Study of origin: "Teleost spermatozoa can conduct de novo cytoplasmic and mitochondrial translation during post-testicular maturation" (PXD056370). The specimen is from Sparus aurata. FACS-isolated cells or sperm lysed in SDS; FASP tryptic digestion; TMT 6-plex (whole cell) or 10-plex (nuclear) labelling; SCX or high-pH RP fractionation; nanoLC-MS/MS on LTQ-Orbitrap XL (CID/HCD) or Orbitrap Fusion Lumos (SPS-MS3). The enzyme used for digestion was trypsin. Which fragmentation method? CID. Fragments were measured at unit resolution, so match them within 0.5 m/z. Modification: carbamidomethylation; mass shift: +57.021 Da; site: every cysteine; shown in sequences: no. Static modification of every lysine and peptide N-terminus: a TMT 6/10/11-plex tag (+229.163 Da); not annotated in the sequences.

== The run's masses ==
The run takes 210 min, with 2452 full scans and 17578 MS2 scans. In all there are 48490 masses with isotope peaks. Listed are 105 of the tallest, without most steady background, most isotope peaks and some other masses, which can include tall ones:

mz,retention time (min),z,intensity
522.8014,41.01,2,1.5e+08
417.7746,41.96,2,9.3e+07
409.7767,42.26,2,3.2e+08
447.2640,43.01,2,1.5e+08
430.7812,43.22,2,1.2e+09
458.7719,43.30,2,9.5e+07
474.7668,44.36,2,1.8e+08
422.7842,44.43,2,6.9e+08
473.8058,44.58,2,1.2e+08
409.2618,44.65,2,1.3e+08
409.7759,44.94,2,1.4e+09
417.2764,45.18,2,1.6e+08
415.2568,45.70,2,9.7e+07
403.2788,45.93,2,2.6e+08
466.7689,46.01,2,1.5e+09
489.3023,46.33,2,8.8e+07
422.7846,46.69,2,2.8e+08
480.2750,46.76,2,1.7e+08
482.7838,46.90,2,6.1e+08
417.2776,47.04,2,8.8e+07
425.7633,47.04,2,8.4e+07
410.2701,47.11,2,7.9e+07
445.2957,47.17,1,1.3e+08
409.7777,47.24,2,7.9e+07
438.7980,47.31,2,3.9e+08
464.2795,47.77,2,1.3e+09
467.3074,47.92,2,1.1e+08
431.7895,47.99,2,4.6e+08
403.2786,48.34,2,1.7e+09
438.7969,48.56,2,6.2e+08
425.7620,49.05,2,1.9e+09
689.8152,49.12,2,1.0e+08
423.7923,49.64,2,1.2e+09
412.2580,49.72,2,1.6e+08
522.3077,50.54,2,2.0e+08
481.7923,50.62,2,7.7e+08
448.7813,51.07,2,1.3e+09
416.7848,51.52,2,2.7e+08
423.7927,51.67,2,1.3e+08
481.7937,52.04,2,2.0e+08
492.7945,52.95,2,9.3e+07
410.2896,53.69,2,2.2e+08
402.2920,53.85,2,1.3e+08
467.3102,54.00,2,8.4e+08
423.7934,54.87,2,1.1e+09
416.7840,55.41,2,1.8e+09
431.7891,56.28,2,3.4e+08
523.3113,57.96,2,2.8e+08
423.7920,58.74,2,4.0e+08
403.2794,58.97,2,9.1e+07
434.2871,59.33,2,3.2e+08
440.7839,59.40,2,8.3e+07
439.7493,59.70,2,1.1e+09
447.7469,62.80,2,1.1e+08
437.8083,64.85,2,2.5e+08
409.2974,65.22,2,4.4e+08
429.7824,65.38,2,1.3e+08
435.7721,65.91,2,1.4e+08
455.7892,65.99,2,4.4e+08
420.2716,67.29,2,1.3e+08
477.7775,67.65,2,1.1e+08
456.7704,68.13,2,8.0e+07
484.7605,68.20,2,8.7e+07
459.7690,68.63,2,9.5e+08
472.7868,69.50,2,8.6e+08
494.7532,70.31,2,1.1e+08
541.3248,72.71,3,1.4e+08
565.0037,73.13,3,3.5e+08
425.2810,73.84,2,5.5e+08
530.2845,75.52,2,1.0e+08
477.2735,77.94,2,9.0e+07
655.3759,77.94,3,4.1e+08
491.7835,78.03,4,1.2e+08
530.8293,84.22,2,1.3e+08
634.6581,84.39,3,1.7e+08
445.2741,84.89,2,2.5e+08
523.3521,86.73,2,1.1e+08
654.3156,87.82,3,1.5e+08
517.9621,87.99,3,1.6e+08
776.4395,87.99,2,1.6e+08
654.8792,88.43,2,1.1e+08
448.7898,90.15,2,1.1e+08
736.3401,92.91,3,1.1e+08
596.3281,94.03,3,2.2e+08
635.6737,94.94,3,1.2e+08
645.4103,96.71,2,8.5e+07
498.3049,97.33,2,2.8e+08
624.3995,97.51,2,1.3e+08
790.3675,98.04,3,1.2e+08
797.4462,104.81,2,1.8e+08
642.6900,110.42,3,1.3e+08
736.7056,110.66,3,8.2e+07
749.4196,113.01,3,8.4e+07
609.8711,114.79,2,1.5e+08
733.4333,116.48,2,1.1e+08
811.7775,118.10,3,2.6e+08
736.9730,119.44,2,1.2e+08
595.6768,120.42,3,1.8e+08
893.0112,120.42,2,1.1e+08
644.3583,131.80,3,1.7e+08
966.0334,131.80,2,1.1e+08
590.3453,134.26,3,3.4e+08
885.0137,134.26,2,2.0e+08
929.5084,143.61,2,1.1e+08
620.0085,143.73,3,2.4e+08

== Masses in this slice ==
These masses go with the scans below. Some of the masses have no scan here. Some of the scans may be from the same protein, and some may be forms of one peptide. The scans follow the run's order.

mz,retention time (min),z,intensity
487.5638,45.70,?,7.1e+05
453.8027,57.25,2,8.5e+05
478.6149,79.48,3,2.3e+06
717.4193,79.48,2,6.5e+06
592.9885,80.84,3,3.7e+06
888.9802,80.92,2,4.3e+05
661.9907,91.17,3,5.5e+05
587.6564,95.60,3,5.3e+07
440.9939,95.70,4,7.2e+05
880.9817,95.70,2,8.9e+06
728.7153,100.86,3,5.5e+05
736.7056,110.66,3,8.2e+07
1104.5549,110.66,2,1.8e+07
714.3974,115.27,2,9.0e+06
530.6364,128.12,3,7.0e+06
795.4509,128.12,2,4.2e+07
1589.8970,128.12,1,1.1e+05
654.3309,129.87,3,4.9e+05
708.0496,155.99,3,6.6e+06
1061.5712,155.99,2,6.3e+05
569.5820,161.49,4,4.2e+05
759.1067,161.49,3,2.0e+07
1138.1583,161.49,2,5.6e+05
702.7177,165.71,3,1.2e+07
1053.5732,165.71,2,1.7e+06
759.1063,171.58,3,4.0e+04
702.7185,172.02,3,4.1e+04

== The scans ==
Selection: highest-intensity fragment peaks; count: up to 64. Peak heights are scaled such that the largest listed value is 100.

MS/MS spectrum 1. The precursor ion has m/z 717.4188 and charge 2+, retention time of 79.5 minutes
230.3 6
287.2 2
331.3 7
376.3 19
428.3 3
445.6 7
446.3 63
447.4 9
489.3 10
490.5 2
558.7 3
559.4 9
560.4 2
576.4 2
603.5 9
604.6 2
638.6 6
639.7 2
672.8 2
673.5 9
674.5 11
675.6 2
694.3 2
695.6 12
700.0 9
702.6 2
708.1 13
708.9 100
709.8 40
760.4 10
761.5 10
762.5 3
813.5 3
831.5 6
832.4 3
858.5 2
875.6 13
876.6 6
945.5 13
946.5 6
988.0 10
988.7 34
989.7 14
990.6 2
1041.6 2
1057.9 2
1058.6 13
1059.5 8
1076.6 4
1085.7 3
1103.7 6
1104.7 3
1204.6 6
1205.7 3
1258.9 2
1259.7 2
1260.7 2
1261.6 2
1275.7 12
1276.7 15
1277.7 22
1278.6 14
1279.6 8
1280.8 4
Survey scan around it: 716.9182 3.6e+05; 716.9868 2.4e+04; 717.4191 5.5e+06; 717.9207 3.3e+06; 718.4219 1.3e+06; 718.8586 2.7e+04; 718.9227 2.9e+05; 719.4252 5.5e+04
Matched peaks: b1 at 331.3, y1 at 376.3, b2-H2O at 428.3, b2 at 446.3, b2 iso1 at 447.4, y2 at 489.3, y2 iso1 at 490.5, b3 at 559.4, b3 iso1 at 560.4, y3 at 603.5, y3 iso1 at 604.6, b4 at 673.5, y4 at 674.5, y4 iso1 at 675.6, p-H2O^2 at 708.9, b5 at 760.4, y5 at 761.5, y5 iso1 at 762.5, b6-H2O at 813.5, b6 at 831.5, b6 iso1 at 832.4, y6-NH3 at 858.5, y6 at 875.6, y6 iso1 at 876.6, b7 at 945.5, b7 iso1 at 946.5, y7 at 988.7, y7 iso1 at 989.7, b8-NH3 at 1041.6, b8 at 1058.6, b8 iso1 at 1059.5, y8-H2O at 1085.7, y8 at 1103.7, y8 iso1 at 1104.7
ID: TDLNSANLK
Reliability: very high, 99%

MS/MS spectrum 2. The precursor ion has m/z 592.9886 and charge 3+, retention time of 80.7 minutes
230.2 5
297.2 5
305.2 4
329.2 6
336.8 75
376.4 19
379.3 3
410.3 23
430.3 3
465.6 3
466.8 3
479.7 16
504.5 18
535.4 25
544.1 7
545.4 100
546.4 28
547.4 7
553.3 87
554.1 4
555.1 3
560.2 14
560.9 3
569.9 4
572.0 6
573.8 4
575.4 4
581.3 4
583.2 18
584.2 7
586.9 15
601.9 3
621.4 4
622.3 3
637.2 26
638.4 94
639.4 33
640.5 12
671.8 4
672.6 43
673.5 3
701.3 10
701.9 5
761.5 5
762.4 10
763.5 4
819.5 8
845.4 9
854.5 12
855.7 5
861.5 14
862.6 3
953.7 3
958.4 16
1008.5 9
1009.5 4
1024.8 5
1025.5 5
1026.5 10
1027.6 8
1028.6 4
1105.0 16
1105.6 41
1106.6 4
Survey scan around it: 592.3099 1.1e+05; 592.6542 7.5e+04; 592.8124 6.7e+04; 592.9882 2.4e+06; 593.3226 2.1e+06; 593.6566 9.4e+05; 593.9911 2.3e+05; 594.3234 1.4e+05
Matched peaks: y4^2 at 336.8, y1 at 376.4, y5^2 at 410.3, y6^2 at 466.8, y2 at 504.5, b8^2 at 553.3, y3 at 575.4, b9^2 at 601.9, y9^2 at 638.4, y4 at 672.6, y4 iso1 at 673.5, b11^2 at 701.3, y5 at 819.5, b6 at 845.4, b8 at 1105.6, b8 iso1 at 1106.6
ID: GQSIDDIM(ox)PAQK
Reliability: very high, 99%

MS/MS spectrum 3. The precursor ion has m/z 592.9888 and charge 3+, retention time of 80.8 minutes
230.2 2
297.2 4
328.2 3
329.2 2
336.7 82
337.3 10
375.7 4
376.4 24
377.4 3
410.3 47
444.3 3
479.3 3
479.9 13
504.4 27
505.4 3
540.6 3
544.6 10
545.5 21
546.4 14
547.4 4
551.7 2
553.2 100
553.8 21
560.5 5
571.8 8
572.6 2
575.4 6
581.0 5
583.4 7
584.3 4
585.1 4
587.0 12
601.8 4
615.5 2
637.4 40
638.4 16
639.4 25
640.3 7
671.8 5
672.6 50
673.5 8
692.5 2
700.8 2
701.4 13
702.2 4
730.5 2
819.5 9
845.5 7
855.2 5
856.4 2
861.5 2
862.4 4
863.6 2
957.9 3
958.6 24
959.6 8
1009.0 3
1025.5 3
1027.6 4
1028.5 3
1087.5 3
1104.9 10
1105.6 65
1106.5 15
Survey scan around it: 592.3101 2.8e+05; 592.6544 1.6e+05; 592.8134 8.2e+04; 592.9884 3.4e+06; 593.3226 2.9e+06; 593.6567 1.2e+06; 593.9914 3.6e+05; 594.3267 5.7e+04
The same precursor as scan 2 and at about the same time. Shared peaks include that scan's b11^2, y1, y2, y3, y4, y4^2, y5 and y5^2.
Matched peaks: y4^2 at 336.7, y1 at 376.4, y1 iso1 at 377.4, y5^2 at 410.3, b7^2 at 479.9, y2 at 504.4, y2 iso1 at 505.4, b8-H2O^2 at 544.6, b8^2 at 553.2, y3 at 575.4, p-H2O^3 at 587.0, b4 at 615.5, b10^2 at 637.4, y4 at 672.6, y4 iso1 at 673.5, b11^2 at 701.4, b5 at 730.5, y5 at 819.5, b6 at 845.5, b7 at 958.6, b7 iso1 at 959.6, b8 at 1105.6, b8 iso1 at 1106.5
ID: GQSIDDIM(ox)PAQK
Reliability: very high, 99%

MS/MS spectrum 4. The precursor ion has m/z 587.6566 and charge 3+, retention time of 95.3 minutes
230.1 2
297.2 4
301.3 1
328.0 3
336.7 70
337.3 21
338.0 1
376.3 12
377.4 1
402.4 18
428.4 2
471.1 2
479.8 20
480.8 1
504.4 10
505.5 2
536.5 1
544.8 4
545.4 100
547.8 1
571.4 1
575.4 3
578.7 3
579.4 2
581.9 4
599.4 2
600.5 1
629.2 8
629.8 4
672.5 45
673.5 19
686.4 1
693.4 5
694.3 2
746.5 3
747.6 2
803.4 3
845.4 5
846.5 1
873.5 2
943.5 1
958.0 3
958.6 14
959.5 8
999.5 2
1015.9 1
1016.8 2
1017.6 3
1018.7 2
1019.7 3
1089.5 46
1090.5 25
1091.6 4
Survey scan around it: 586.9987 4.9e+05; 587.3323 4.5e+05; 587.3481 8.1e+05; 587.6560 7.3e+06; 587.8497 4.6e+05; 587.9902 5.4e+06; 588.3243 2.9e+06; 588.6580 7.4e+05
Against scan 2, this peptide measures about 16.00 Da lighter. Recurring here: that scan's b6, y1, y2, y3, y4 and y4^2. Moved by the same mass, divided by the ion's charge: that scan's b8 to 1089.5, b8^2 to 545.4, b11^2 to 693.4, y5 to 803.4, y5^2 to 402.4.
Matched peaks: y4^2 at 336.7, y1 at 376.3, y1 iso1 at 377.4, y5^2 at 402.4, b7^2 at 479.8, y2 at 504.4, y2 iso1 at 505.5, b8^2 at 545.4, y3 at 575.4, p-H2O^3 at 581.9, y4 at 672.5, y4 iso1 at 673.5, b11^2 at 693.4, y5 at 803.4, b6 at 845.4, b6 iso1 at 846.5, b7 at 958.6, b7 iso1 at 959.5, b8 at 1089.5, b8 iso1 at 1090.5
ID: GQSIDDIMPAQK
Reliability: very high, 99%

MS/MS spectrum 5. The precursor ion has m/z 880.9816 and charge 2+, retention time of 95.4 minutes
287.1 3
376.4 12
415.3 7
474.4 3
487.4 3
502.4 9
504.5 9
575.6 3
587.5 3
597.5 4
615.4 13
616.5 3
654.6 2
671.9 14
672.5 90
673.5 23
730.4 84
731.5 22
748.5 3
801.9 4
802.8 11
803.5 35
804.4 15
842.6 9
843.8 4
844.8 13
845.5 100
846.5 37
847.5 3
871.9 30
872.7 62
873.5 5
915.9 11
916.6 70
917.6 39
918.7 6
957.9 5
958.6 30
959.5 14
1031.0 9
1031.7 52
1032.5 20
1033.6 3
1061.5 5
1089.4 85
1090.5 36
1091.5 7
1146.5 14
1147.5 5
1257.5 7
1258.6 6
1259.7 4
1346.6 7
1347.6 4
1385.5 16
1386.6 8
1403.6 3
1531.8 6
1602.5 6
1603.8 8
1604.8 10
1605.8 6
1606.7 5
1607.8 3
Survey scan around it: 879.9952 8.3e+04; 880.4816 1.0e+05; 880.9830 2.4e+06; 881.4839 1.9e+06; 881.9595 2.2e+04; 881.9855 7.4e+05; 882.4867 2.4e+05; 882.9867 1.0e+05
Same neutral mass as scan 4, in a different charge state and at about the same time. Recurring here: that scan's b6, b7, y1, y2, y3, y4 and y5.
Matched peaks: b1 at 287.1, y1 at 376.4, b2 at 415.3, a3 at 474.4, y2-NH3 at 487.4, b3 at 502.4, y2 at 504.5, y3 at 575.6, a4 at 587.5, b4-H2O at 597.5, b4 at 615.4, b4 iso1 at 616.5, y4 at 672.5, y4 iso1 at 673.5, b5 at 730.4, b5 iso1 at 731.5, y5 at 803.5, y5 iso1 at 804.4, b6 at 845.5, b6 iso1 at 846.5, p-H2O^2 at 871.9, y6 at 916.6, y6 iso1 at 917.6, b7 at 958.6, b7 iso1 at 959.5, y7 at 1031.7, y7 iso1 at 1032.5, a8 at 1061.5, y8 at 1146.5, y8 iso1 at 1147.5, y10 at 1346.6, y10 iso1 at 1347.6
ID: GQSIDDIMPAQK
Reliability: very high, 99%

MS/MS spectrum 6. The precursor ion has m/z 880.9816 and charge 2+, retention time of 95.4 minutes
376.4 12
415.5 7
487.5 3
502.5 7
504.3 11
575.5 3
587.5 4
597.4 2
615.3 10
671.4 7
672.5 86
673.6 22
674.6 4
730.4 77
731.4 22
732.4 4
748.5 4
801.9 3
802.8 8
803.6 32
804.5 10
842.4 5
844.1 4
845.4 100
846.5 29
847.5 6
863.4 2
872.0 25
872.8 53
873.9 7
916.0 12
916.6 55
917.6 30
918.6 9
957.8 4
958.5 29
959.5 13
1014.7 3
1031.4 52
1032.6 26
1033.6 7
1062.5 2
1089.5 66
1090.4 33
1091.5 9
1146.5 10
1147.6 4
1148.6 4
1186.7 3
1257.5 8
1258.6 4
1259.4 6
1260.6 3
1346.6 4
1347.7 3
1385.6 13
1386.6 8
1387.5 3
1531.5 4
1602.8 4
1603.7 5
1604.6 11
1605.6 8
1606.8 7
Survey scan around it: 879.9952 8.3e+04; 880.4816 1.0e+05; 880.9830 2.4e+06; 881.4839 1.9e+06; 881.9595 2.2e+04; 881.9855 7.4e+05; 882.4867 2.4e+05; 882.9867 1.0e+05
The same precursor as scan 5 and at about the same time. Recurring here: scan 5's y2, y3, y4, y5, y6, y7, y8 and y10.
Matched peaks: y1 at 376.4, b2 at 415.5, b3 at 502.5, y2 at 504.3, y3 at 575.5, a4 at 587.5, b4-H2O at 597.4, b4 at 615.3, y4 at 672.5, y4 iso1 at 673.6, b5 at 730.4, b5 iso1 at 731.4, y5 at 803.6, y5 iso1 at 804.5, b6 at 845.4, b6 iso1 at 846.5, p-H2O^2 at 872.0, p-NH3^2 at 872.8, y6 at 916.6, y6 iso1 at 917.6, b7 at 958.5, b7 iso1 at 959.5, y7 at 1031.4, y7 iso1 at 1032.6, b8 at 1089.5, b8 iso1 at 1090.4, y8 at 1146.5, y8 iso1 at 1147.6, b9 at 1186.7, b10 at 1257.5, b10 iso1 at 1258.6, y10 at 1346.6, y10 iso1 at 1347.7, b11 at 1385.6, b11 iso1 at 1386.6
ID: GQSIDDIMPAQK
Reliability: very high, 99%

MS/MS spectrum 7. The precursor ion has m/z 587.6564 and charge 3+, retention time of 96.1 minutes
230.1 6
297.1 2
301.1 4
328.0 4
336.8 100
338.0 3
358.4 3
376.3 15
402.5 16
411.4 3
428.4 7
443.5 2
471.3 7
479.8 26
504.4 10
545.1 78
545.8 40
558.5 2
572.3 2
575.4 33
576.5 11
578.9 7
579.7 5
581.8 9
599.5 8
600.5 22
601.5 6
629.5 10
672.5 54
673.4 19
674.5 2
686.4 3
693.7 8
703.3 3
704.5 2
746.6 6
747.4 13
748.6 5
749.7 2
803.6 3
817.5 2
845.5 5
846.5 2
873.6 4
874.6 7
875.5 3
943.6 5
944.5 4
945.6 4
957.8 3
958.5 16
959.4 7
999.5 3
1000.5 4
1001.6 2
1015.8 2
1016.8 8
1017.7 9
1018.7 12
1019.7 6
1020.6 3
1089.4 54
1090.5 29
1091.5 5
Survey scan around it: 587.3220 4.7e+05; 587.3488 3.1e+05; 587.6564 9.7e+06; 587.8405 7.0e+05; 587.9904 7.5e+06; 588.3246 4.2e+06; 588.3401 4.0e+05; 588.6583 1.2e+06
Same precursor as scan 4. Recurring here: that scan's b11^2, y1, y2, y3, y4, y4^2, y5 and y5^2.
Matched peaks: y4^2 at 336.8, y1 at 376.3, y5^2 at 402.5, b7^2 at 479.8, y2 at 504.4, b8^2 at 545.1, y3 at 575.4, y3 iso1 at 576.5, p-H2O^3 at 581.8, b10^2 at 629.5, y4 at 672.5, y4 iso1 at 673.4, b11^2 at 693.7, y5 at 803.6, b6 at 845.5, b6 iso1 at 846.5, b7 at 958.5, b7 iso1 at 959.4
ID: GQSIDDIMPAQK
Reliability: very high, 99%

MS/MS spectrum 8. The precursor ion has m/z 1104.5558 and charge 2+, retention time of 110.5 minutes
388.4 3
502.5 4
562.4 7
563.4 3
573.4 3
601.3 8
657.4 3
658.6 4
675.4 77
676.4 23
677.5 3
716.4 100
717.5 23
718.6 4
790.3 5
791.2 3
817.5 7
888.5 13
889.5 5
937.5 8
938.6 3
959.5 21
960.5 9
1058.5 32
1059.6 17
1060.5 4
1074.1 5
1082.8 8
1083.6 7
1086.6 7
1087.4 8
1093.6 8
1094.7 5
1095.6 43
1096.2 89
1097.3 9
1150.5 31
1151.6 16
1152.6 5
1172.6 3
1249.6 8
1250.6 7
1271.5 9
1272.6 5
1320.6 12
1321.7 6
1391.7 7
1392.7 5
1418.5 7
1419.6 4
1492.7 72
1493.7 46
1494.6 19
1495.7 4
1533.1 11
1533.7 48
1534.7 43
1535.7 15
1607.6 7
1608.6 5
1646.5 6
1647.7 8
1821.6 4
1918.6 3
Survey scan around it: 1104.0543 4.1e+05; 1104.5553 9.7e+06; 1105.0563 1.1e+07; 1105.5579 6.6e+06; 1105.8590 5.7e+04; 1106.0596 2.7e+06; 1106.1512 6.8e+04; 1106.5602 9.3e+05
Matched peaks: b2 at 388.4, a5 at 573.4, b5 at 601.3, y6-H2O at 657.4, y6 at 675.4, y6 iso1 at 676.4, b6 at 716.4, b6 iso1 at 717.5, y7 at 790.3, y7 iso1 at 791.2, b7 at 817.5, b8 at 888.5, b8 iso1 at 889.5, y8 at 937.5, y8 iso1 at 938.6, b9 at 959.5, b9 iso1 at 960.5, b10 at 1058.5, b10 iso1 at 1059.6, y10 at 1093.6, y10 iso1 at 1094.7, p-H2O^2 at 1095.6, y11 at 1150.5, y11 iso1 at 1151.6, b12 at 1172.6, y12 at 1249.6, y12 iso1 at 1250.6, b13 at 1271.5, b13 iso1 at 1272.6, y13 at 1320.6, y13 iso1 at 1321.7, y14 at 1391.7, y14 iso1 at 1392.7, y15 at 1492.7, y15 iso1 at 1493.7, b15 at 1533.7, b15 iso1 at 1534.7, y16 at 1607.6, y16 iso1 at 1608.6
ID: GTGGVDTAAVGGVFDISNADR
Reliability: very high, 99%

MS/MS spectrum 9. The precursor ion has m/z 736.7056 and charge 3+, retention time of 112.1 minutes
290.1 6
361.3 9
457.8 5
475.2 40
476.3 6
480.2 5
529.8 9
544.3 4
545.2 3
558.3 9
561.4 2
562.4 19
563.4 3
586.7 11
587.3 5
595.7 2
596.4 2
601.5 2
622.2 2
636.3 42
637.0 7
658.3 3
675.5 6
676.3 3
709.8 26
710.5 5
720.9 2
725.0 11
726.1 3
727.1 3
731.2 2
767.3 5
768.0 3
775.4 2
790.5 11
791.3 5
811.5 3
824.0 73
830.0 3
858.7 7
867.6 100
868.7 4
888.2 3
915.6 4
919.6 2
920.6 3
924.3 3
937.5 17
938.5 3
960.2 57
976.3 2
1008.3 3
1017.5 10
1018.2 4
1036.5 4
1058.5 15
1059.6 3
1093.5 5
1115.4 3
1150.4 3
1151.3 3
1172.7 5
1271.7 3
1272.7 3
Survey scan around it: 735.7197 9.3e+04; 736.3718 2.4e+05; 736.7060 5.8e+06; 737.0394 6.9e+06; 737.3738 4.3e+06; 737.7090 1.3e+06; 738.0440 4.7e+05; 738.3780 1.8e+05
The same neutral mass as scan 8, at another charge, but 2 min later. Shared peaks include scan 8's b5, b10, b12, b13, y6, y7, y8 and y10.
Matched peaks: y2 at 290.1, y3 at 361.3, y4 at 475.2, y4 iso1 at 476.3, b10^2 at 529.8, y5-H2O at 544.3, b11^2 at 558.3, y5 at 562.4, y5 iso1 at 563.4, b12^2 at 586.7, b5 at 601.5, b13^2 at 636.3, y6 at 675.5, y6 iso1 at 676.3, b14^2 at 709.8, y7 at 790.5, y7 iso1 at 791.3, b16^2 at 824.0, b17^2 at 867.6, y8-H2O at 919.6, y8 at 937.5, y8 iso1 at 938.5, b19^2 at 960.2, b20^2 at 1017.5, y9 at 1036.5, b10 at 1058.5, b10 iso1 at 1059.6, y10 at 1093.5, b12 at 1172.7, b13 at 1271.7, b13 iso1 at 1272.7
ID: GTGGVDTAAVGGVFDISNADR
Reliability: very high, 99%

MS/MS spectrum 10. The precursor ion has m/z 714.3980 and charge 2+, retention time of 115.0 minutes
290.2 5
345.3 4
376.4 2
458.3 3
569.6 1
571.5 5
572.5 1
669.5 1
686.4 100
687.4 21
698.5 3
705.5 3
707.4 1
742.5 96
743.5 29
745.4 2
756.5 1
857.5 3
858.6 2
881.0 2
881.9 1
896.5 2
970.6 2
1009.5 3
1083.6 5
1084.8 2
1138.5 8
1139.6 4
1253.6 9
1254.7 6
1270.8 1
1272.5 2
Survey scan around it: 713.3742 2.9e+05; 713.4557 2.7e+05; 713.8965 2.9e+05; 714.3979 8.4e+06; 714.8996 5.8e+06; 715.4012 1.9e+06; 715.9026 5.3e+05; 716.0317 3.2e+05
Matched peaks: y2 at 290.2, b1 at 345.3, b2 at 458.3, b3 at 571.5, b3 iso1 at 572.5, b4 at 686.4, b4 iso1 at 687.4, p-H2O^2 at 705.5, y6 at 742.5, y6 iso1 at 743.5, y7 at 857.5, y7 iso1 at 858.6, b6 at 896.5, y9 at 1083.6, y9 iso1 at 1084.8, b8 at 1138.5, b8 iso1 at 1139.6, b9 at 1253.6, b9 iso1 at 1254.7
ID: DLLDPIIEDR
Reliability: very high, 99%

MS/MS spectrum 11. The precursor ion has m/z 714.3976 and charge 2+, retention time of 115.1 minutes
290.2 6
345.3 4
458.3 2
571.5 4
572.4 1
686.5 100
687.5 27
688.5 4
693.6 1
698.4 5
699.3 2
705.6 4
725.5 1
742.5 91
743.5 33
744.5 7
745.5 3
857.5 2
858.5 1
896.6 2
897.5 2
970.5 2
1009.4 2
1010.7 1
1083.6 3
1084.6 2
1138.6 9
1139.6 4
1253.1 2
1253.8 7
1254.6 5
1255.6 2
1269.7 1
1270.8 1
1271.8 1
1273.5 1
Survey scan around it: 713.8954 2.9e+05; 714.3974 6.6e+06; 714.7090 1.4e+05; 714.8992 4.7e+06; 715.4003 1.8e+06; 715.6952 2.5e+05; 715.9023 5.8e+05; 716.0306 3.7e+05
Same precursor as scan 10 and at about the same time. Recurring here: that scan's b4, b6, b8, b9, y2, y6, y7 and y9.
Matched peaks: y2 at 290.2, b1 at 345.3, b2 at 458.3, b3 at 571.5, b3 iso1 at 572.4, b4 at 686.5, b4 iso1 at 687.5, p-H2O^2 at 705.6, y6 at 742.5, y6 iso1 at 743.5, y7 at 857.5, y7 iso1 at 858.5, b6 at 896.6, y8 at 970.5, y9 at 1083.6, y9 iso1 at 1084.6, b8 at 1138.6, b8 iso1 at 1139.6, b9 at 1253.8, b9 iso1 at 1254.6
ID: DLLDPIIEDR
Reliability: very high, 99%

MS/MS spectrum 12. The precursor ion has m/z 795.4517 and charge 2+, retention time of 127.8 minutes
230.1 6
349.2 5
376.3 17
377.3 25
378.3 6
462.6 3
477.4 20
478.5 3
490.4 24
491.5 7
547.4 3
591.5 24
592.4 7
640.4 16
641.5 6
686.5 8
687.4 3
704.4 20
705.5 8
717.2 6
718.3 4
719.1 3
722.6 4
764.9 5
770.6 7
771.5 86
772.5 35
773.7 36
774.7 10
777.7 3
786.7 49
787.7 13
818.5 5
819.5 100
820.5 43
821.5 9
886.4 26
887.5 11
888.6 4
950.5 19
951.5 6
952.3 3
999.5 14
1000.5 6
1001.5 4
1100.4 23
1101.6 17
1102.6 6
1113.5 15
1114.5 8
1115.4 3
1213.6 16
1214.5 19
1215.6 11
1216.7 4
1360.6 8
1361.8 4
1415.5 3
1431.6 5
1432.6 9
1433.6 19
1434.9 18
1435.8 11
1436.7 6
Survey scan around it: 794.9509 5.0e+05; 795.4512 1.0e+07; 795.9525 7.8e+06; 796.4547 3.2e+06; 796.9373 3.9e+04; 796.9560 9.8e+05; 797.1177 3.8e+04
Matched peaks: a1 at 349.2, y1 at 376.3, b1 at 377.3, b1 iso1 at 378.3, y2 at 477.4, y2 iso1 at 478.5, b2 at 490.4, b2 iso1 at 491.5, b3 at 591.5, b3 iso1 at 592.4, y3 at 640.4, y3 iso1 at 641.5, b4-H2O at 686.5, b4-H2O iso1 at 687.4, b4 at 704.4, b4 iso1 at 705.5, y4 at 771.5, y4 iso1 at 772.5, p-H2O^2 at 786.7, b5 at 819.5, b5 iso1 at 820.5, y5 at 886.4, y5 iso1 at 887.5, b6 at 950.5, b6 iso1 at 951.5, y6 at 999.5, y6 iso1 at 1000.5, y7 at 1100.4, y7 iso1 at 1101.6, b7 at 1113.5, b7 iso1 at 1114.5, y8 at 1213.6, b8 at 1214.5, b8 iso1 at 1215.6
ID: FLTLDMYTK
Reliability: very high, 99%

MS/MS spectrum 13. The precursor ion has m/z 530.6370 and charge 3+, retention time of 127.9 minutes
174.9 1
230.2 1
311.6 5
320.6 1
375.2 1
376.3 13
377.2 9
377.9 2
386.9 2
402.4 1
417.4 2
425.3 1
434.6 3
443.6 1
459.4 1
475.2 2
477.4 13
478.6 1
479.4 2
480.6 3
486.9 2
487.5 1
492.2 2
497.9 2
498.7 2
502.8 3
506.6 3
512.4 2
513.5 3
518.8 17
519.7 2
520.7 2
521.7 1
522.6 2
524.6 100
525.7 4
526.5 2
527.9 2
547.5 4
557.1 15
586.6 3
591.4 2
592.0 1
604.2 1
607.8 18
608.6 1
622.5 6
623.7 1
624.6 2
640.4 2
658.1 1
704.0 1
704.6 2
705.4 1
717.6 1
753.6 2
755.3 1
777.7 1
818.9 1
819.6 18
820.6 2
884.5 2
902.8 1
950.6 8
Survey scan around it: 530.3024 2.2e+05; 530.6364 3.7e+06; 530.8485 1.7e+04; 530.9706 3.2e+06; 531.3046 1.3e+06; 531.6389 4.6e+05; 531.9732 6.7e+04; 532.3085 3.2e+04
The same neutral mass as scan 12, in a different charge state and at about the same time. The peaks in common include that scan's b5, b6, y1, y2 and y3.
Matched peaks: y1 at 376.3, y2 at 477.4, p-H2O^3 at 524.6, b7^2 at 557.1, b8^2 or y8^2 at 607.8, y3-H2O at 622.5, y3 at 640.4, b5 at 819.6, b5 iso1 at 820.6, b6 at 950.6
ID: FLTLDMYTK
Reliability: very high, 98%

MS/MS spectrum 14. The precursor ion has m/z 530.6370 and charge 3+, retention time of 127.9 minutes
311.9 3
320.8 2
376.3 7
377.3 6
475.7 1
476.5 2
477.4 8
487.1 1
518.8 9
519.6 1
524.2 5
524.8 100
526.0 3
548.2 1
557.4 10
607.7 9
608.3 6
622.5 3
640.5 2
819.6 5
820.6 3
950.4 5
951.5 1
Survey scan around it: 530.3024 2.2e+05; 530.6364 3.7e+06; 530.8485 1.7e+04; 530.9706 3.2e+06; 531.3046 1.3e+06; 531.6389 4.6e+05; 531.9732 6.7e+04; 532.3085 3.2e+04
The same precursor as scan 13 and at about the same time. Recurring here: scan 13's b5, b7^2, y1 and y2.
Matched peaks: y1 at 376.3, y2 at 477.4, p-H2O^3 at 524.8, b7^2 at 557.4, y8^2 or b8^2 at 607.7, y3-H2O at 622.5, b5 at 819.6, b5 iso1 at 820.6
ID: FLTLDMYTK
Reliability: very high, 98%

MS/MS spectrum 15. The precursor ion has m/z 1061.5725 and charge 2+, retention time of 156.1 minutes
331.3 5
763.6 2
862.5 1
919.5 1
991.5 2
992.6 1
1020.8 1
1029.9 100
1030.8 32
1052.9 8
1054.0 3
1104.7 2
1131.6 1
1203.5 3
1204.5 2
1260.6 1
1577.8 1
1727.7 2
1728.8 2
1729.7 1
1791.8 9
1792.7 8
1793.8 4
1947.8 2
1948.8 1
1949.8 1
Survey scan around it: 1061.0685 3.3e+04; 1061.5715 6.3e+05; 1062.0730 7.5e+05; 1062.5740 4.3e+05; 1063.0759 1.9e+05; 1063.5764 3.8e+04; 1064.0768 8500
Matched peaks: y3 at 331.3, b6 at 862.5, b7 at 991.5, b7 iso1 at 992.6, b8 at 1104.7, b9 at 1203.5, b9 iso1 at 1204.5, b12 at 1577.8, b14 at 1791.8, b14 iso1 at 1792.7
ID: LGFSEVELVQM(ox)VVDGVR
Reliability: high, 90%

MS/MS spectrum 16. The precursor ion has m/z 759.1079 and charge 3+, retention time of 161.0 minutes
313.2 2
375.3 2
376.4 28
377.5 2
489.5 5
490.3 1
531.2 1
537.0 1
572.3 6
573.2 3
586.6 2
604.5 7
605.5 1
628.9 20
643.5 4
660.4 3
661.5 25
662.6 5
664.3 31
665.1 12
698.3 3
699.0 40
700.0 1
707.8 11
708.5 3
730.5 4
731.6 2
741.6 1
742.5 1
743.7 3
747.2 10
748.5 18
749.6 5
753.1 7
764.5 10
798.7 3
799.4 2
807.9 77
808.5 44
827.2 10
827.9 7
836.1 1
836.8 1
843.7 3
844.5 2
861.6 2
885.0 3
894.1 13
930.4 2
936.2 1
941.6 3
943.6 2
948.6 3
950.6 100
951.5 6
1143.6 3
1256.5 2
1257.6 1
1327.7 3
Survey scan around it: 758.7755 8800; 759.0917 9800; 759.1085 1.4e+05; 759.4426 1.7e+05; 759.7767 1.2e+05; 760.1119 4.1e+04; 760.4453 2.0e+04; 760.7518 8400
Matched peaks: y1 at 376.4, y1 iso1 at 377.5, y2 at 489.5, y2 iso1 at 490.3, b9^2 at 572.3, y3 at 604.5, y3 iso1 at 605.5, b10^2 at 628.9, y4-H2O at 643.5, y4 at 661.5, y4 iso1 at 662.6, b11^2 at 664.3, b12-H2O^2 at 699.0, b12^2 at 707.8, y5-H2O at 730.5, y5-H2O iso1 at 731.6, b5 at 743.7, y5 at 748.5, y5 iso1 at 749.6, b13^2 at 764.5, b14^2 at 807.9, y6-H2O at 843.7, y6 at 861.6, b16-H2O^2 at 885.0, b16^2 at 894.1, b17-H2O^2 at 941.6, b7 at 943.6, y7 at 948.6, b17^2 at 950.6, b9 at 1143.6, b11 at 1327.7
ID: AVETLSIEALASLSGDLK
Reliability: very high, 99%

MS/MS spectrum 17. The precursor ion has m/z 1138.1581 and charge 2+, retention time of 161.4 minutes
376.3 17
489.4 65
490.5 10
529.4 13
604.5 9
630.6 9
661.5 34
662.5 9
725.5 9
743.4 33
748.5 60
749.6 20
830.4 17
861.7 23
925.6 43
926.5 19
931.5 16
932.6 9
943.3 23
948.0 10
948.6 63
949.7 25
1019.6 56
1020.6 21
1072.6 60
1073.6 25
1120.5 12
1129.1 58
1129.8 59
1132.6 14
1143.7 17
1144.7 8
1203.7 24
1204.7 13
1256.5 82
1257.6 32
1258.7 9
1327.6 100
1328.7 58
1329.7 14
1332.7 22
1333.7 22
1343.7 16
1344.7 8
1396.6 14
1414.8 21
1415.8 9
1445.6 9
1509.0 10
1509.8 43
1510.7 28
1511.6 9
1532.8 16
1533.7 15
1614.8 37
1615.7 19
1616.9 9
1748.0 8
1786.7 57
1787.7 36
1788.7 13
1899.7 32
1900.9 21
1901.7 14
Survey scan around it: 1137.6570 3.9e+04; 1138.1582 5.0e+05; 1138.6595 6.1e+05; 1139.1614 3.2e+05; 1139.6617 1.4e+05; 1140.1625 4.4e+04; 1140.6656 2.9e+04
The same neutral mass as scan 16, in a different charge state and at about the same time. Recurring here: that scan's b11, y1, y2, y3, y4, y5, y6 and y7.
Matched peaks: y1 at 376.3, y2 at 489.4, y2 iso1 at 490.5, b3 at 529.4, y3 at 604.5, b4 at 630.6, y4 at 661.5, y4 iso1 at 662.5, b5-H2O at 725.5, b5 at 743.4, y5 at 748.5, y5 iso1 at 749.6, b6 at 830.4, y6 at 861.7, b7-H2O at 925.6, b7-H2O iso1 at 926.5, y7-NH3 at 931.5, y7-NH3 iso1 at 932.6, b7 at 943.3, y7 at 948.6, y7 iso1 at 949.7, y8 at 1019.6, y8 iso1 at 1020.6, b8 at 1072.6, b8 iso1 at 1073.6, p-H2O^2 at 1129.1, y9 at 1132.6, b9 at 1143.7, b9 iso1 at 1144.7, y10 at 1203.7, y10 iso1 at 1204.7, b10 at 1256.5, b10 iso1 at 1257.6, b11 at 1327.6, b11 iso1 at 1328.7, y11 at 1332.7, y11 iso1 at 1333.7, b12 at 1414.8, b12 iso1 at 1415.8, y12 at 1445.6, y13 at 1532.8, y13 iso1 at 1533.7, b14 at 1614.8, b14 iso1 at 1615.7, b16 at 1786.7, b16 iso1 at 1787.7
ID: AVETLSIEALASLSGDLK
Reliability: very high, 99%

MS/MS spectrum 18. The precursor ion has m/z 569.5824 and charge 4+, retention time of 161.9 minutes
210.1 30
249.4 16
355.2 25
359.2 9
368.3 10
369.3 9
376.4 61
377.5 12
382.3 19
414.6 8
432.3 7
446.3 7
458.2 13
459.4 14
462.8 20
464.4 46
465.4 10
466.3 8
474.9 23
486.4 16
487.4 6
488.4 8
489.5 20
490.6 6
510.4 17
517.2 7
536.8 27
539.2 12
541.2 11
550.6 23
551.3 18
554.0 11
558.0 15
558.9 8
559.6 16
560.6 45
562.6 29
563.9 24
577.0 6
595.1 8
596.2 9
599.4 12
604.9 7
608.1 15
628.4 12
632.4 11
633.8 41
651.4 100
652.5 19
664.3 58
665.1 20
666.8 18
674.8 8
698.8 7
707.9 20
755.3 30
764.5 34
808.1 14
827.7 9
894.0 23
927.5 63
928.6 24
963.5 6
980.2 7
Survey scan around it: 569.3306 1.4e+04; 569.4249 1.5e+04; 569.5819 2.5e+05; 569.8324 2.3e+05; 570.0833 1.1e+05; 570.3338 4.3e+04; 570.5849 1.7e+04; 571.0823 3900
Same neutral mass as scan 16, at another charge. Recurring here: scan 16's b11^2, b12^2, b13^2, b14^2, b16^2, y1 and y2.
Matched peaks: y1-NH3 at 359.2, y1 at 376.4, y1 iso1 at 377.5, b2-H2O at 382.3, y7^2 at 474.9, y2 at 489.5, y2 iso1 at 490.6, y8^2 at 510.4, b11^2 at 664.3, y11^2 at 666.8, b12-H2O^2 at 698.8, b12^2 at 707.9, b13-H2O^2 at 755.3, b13^2 at 764.5, b14^2 at 808.1, b15-H2O^2 at 827.7, b16^2 at 894.0
ID: AVETLSIEALASLSGDLK
Reliability: high, 90%

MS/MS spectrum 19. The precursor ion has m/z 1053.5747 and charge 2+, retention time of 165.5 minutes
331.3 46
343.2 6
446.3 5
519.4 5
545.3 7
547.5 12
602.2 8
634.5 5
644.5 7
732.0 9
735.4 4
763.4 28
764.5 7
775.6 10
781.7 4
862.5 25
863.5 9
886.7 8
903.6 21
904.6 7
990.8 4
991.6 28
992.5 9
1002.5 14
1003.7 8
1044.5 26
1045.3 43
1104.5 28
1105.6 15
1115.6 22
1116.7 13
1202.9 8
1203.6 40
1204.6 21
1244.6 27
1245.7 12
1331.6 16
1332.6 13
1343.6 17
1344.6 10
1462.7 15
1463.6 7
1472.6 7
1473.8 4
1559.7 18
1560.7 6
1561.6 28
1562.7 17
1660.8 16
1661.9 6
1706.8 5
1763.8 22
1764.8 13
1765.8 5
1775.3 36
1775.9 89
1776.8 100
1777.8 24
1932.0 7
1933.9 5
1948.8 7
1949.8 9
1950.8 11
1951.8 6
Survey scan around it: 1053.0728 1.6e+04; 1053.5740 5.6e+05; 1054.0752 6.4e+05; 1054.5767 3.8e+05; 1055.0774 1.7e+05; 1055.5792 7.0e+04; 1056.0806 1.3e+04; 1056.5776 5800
Compared with scan 15, the neutral mass is about 16.00 Da lighter. Shared peaks include scan 15's b6, b7, b8, b9 and y3. Shifted by that mass: that scan's b12 to 1561.6, b14 to 1775.9.
Matched peaks: y3 at 331.3, b1 at 343.2, y4 at 446.3, a3 at 519.4, y5 at 545.3, b3 at 547.5, b4 at 634.5, y6 at 644.5, a5 at 735.4, b5 at 763.4, b5 iso1 at 764.5, y7 at 775.6, b6 at 862.5, b6 iso1 at 863.5, y8 at 903.6, y8 iso1 at 904.6, b7 at 991.6, b7 iso1 at 992.5, y9 at 1002.5, y9 iso1 at 1003.7, p-H2O^2 at 1044.5, p-NH3^2 at 1045.3, b8 at 1104.5, b8 iso1 at 1105.6, y10 at 1115.6, y10 iso1 at 1116.7, b9 at 1203.6, b9 iso1 at 1204.6, y11 at 1244.6, y11 iso1 at 1245.7, b10 at 1331.6, b10 iso1 at 1332.6, y12 at 1343.6, y12 iso1 at 1344.6, b11 at 1462.7, b11 iso1 at 1463.6, y13 at 1472.6, y14 at 1559.7, y14 iso1 at 1560.7, b12 at 1561.6, b12 iso1 at 1562.7, b13 at 1660.8, b13 iso1 at 1661.9, y15 at 1706.8, y16 at 1763.8, y16 iso1 at 1764.8, b14 at 1775.9, b14 iso1 at 1776.8, b16 at 1932.0
ID: LGFSEVELVQMVVDGVR
Reliability: very high, 99%

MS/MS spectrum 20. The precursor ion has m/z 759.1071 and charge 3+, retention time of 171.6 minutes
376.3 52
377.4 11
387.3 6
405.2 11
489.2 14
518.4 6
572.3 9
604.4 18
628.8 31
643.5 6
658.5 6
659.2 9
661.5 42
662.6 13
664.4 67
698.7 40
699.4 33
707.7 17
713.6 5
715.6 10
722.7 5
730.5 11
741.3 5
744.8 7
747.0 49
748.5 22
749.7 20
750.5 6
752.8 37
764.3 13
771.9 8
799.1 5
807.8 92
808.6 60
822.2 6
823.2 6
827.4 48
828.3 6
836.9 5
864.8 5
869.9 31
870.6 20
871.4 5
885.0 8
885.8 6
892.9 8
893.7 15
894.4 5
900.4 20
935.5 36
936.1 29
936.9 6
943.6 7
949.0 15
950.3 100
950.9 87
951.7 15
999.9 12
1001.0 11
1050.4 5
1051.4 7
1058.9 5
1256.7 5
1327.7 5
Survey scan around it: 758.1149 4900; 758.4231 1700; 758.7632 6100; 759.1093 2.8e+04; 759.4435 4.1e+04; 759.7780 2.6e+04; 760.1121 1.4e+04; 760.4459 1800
Same neutral mass as scan 18, in a different charge state, but 10 min later. The peaks in common include that scan's b11^2, b14^2 and y1.
Matched peaks: y1 at 376.3, y1 iso1 at 377.4, b9^2 at 572.3, y3 at 604.4, b10^2 at 628.8, y4-H2O at 643.5, y4 at 661.5, y4 iso1 at 662.6, b11^2 at 664.4, y5-H2O at 730.5, y5 at 748.5, b14-H2O^2 at 799.1, b14^2 at 807.8, b16-H2O^2 at 885.0, b7 at 943.6, b17^2 at 950.9, b10 at 1256.7, b11 at 1327.7
ID: AVETLSIEALASLSGDLK
Reliability: high, 90%

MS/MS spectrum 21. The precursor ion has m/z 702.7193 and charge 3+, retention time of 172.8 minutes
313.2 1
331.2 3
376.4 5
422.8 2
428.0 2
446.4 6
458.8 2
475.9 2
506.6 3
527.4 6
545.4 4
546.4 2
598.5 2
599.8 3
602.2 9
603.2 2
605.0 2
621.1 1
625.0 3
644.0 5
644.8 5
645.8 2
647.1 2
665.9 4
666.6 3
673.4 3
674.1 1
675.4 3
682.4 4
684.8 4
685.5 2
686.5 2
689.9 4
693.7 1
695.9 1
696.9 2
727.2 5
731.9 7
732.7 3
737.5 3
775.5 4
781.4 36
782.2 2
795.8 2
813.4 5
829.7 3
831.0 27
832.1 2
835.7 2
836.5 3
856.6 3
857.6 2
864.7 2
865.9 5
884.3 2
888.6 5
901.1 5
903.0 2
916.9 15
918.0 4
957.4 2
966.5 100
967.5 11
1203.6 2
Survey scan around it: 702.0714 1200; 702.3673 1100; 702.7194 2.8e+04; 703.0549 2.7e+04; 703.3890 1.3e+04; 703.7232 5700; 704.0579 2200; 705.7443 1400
The same neutral mass as scan 19, in a different charge state, but 7 min later. The peaks in common include that scan's b9, y3, y4, y5 and y7.
Matched peaks: y3 at 331.2, y4 at 446.4, y5-H2O at 527.4, y5 at 545.4, y5 iso1 at 546.4, b9^2 at 602.2, b10^2 at 666.6, y7 at 775.5, b12^2 at 781.4, b13^2 at 831.0, b14^2 at 888.6, b15^2 at 916.9, b16^2 at 966.5, b9 at 1203.6
ID: LGFSEVELVQMVVDGVR
Reliability: high, 90%

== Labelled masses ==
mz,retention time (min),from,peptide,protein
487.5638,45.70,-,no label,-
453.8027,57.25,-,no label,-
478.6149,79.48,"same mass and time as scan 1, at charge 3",TDLNSANLK,CKB
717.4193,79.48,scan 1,TDLNSANLK,CKB
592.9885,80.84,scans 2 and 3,GQSIDDIM(ox)PAQK,CKB
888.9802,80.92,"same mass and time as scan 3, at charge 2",GQSIDDIM(ox)PAQK,CKB
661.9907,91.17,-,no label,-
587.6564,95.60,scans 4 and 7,GQSIDDIMPAQK,CKB
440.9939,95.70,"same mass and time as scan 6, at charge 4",GQSIDDIMPAQK,CKB
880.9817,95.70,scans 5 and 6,GQSIDDIMPAQK,CKB
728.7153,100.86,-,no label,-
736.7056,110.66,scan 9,GTGGVDTAAVGGVFDISNADR,CKB
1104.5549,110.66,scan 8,GTGGVDTAAVGGVFDISNADR,CKB
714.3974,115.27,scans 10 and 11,DLLDPIIEDR,CKB
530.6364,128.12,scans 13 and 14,FLTLDMYTK,CKB
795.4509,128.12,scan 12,FLTLDMYTK,CKB
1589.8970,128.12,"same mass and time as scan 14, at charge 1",FLTLDMYTK,CKB
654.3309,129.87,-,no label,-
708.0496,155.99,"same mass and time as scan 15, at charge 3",LGFSEVELVQM(ox)VVDGVR,CKB
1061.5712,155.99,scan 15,LGFSEVELVQM(ox)VVDGVR,CKB
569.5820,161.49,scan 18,AVETLSIEALASLSGDLK,CKB
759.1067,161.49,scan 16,AVETLSIEALASLSGDLK,CKB
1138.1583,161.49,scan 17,AVETLSIEALASLSGDLK,CKB
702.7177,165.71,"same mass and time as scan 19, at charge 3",LGFSEVELVQMVVDGVR,CKB
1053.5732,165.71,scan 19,LGFSEVELVQMVVDGVR,CKB
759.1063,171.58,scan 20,AVETLSIEALASLSGDLK,CKB
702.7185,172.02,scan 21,LGFSEVELVQMVVDGVR,CKB

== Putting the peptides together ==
- Scans 1, 2, 3, 4, 5, 6, 7, 8, 9, 10, 11, 12, 13, 14, 15, 16, 17, 18, 19, 20 and 21: 7 peptides of creatine kinase (CKB, A0A671XBF3). These scans cover residues 39-47, 93-102, 114-122, 159-176, 327-364 and 376-387 of its 387 residues.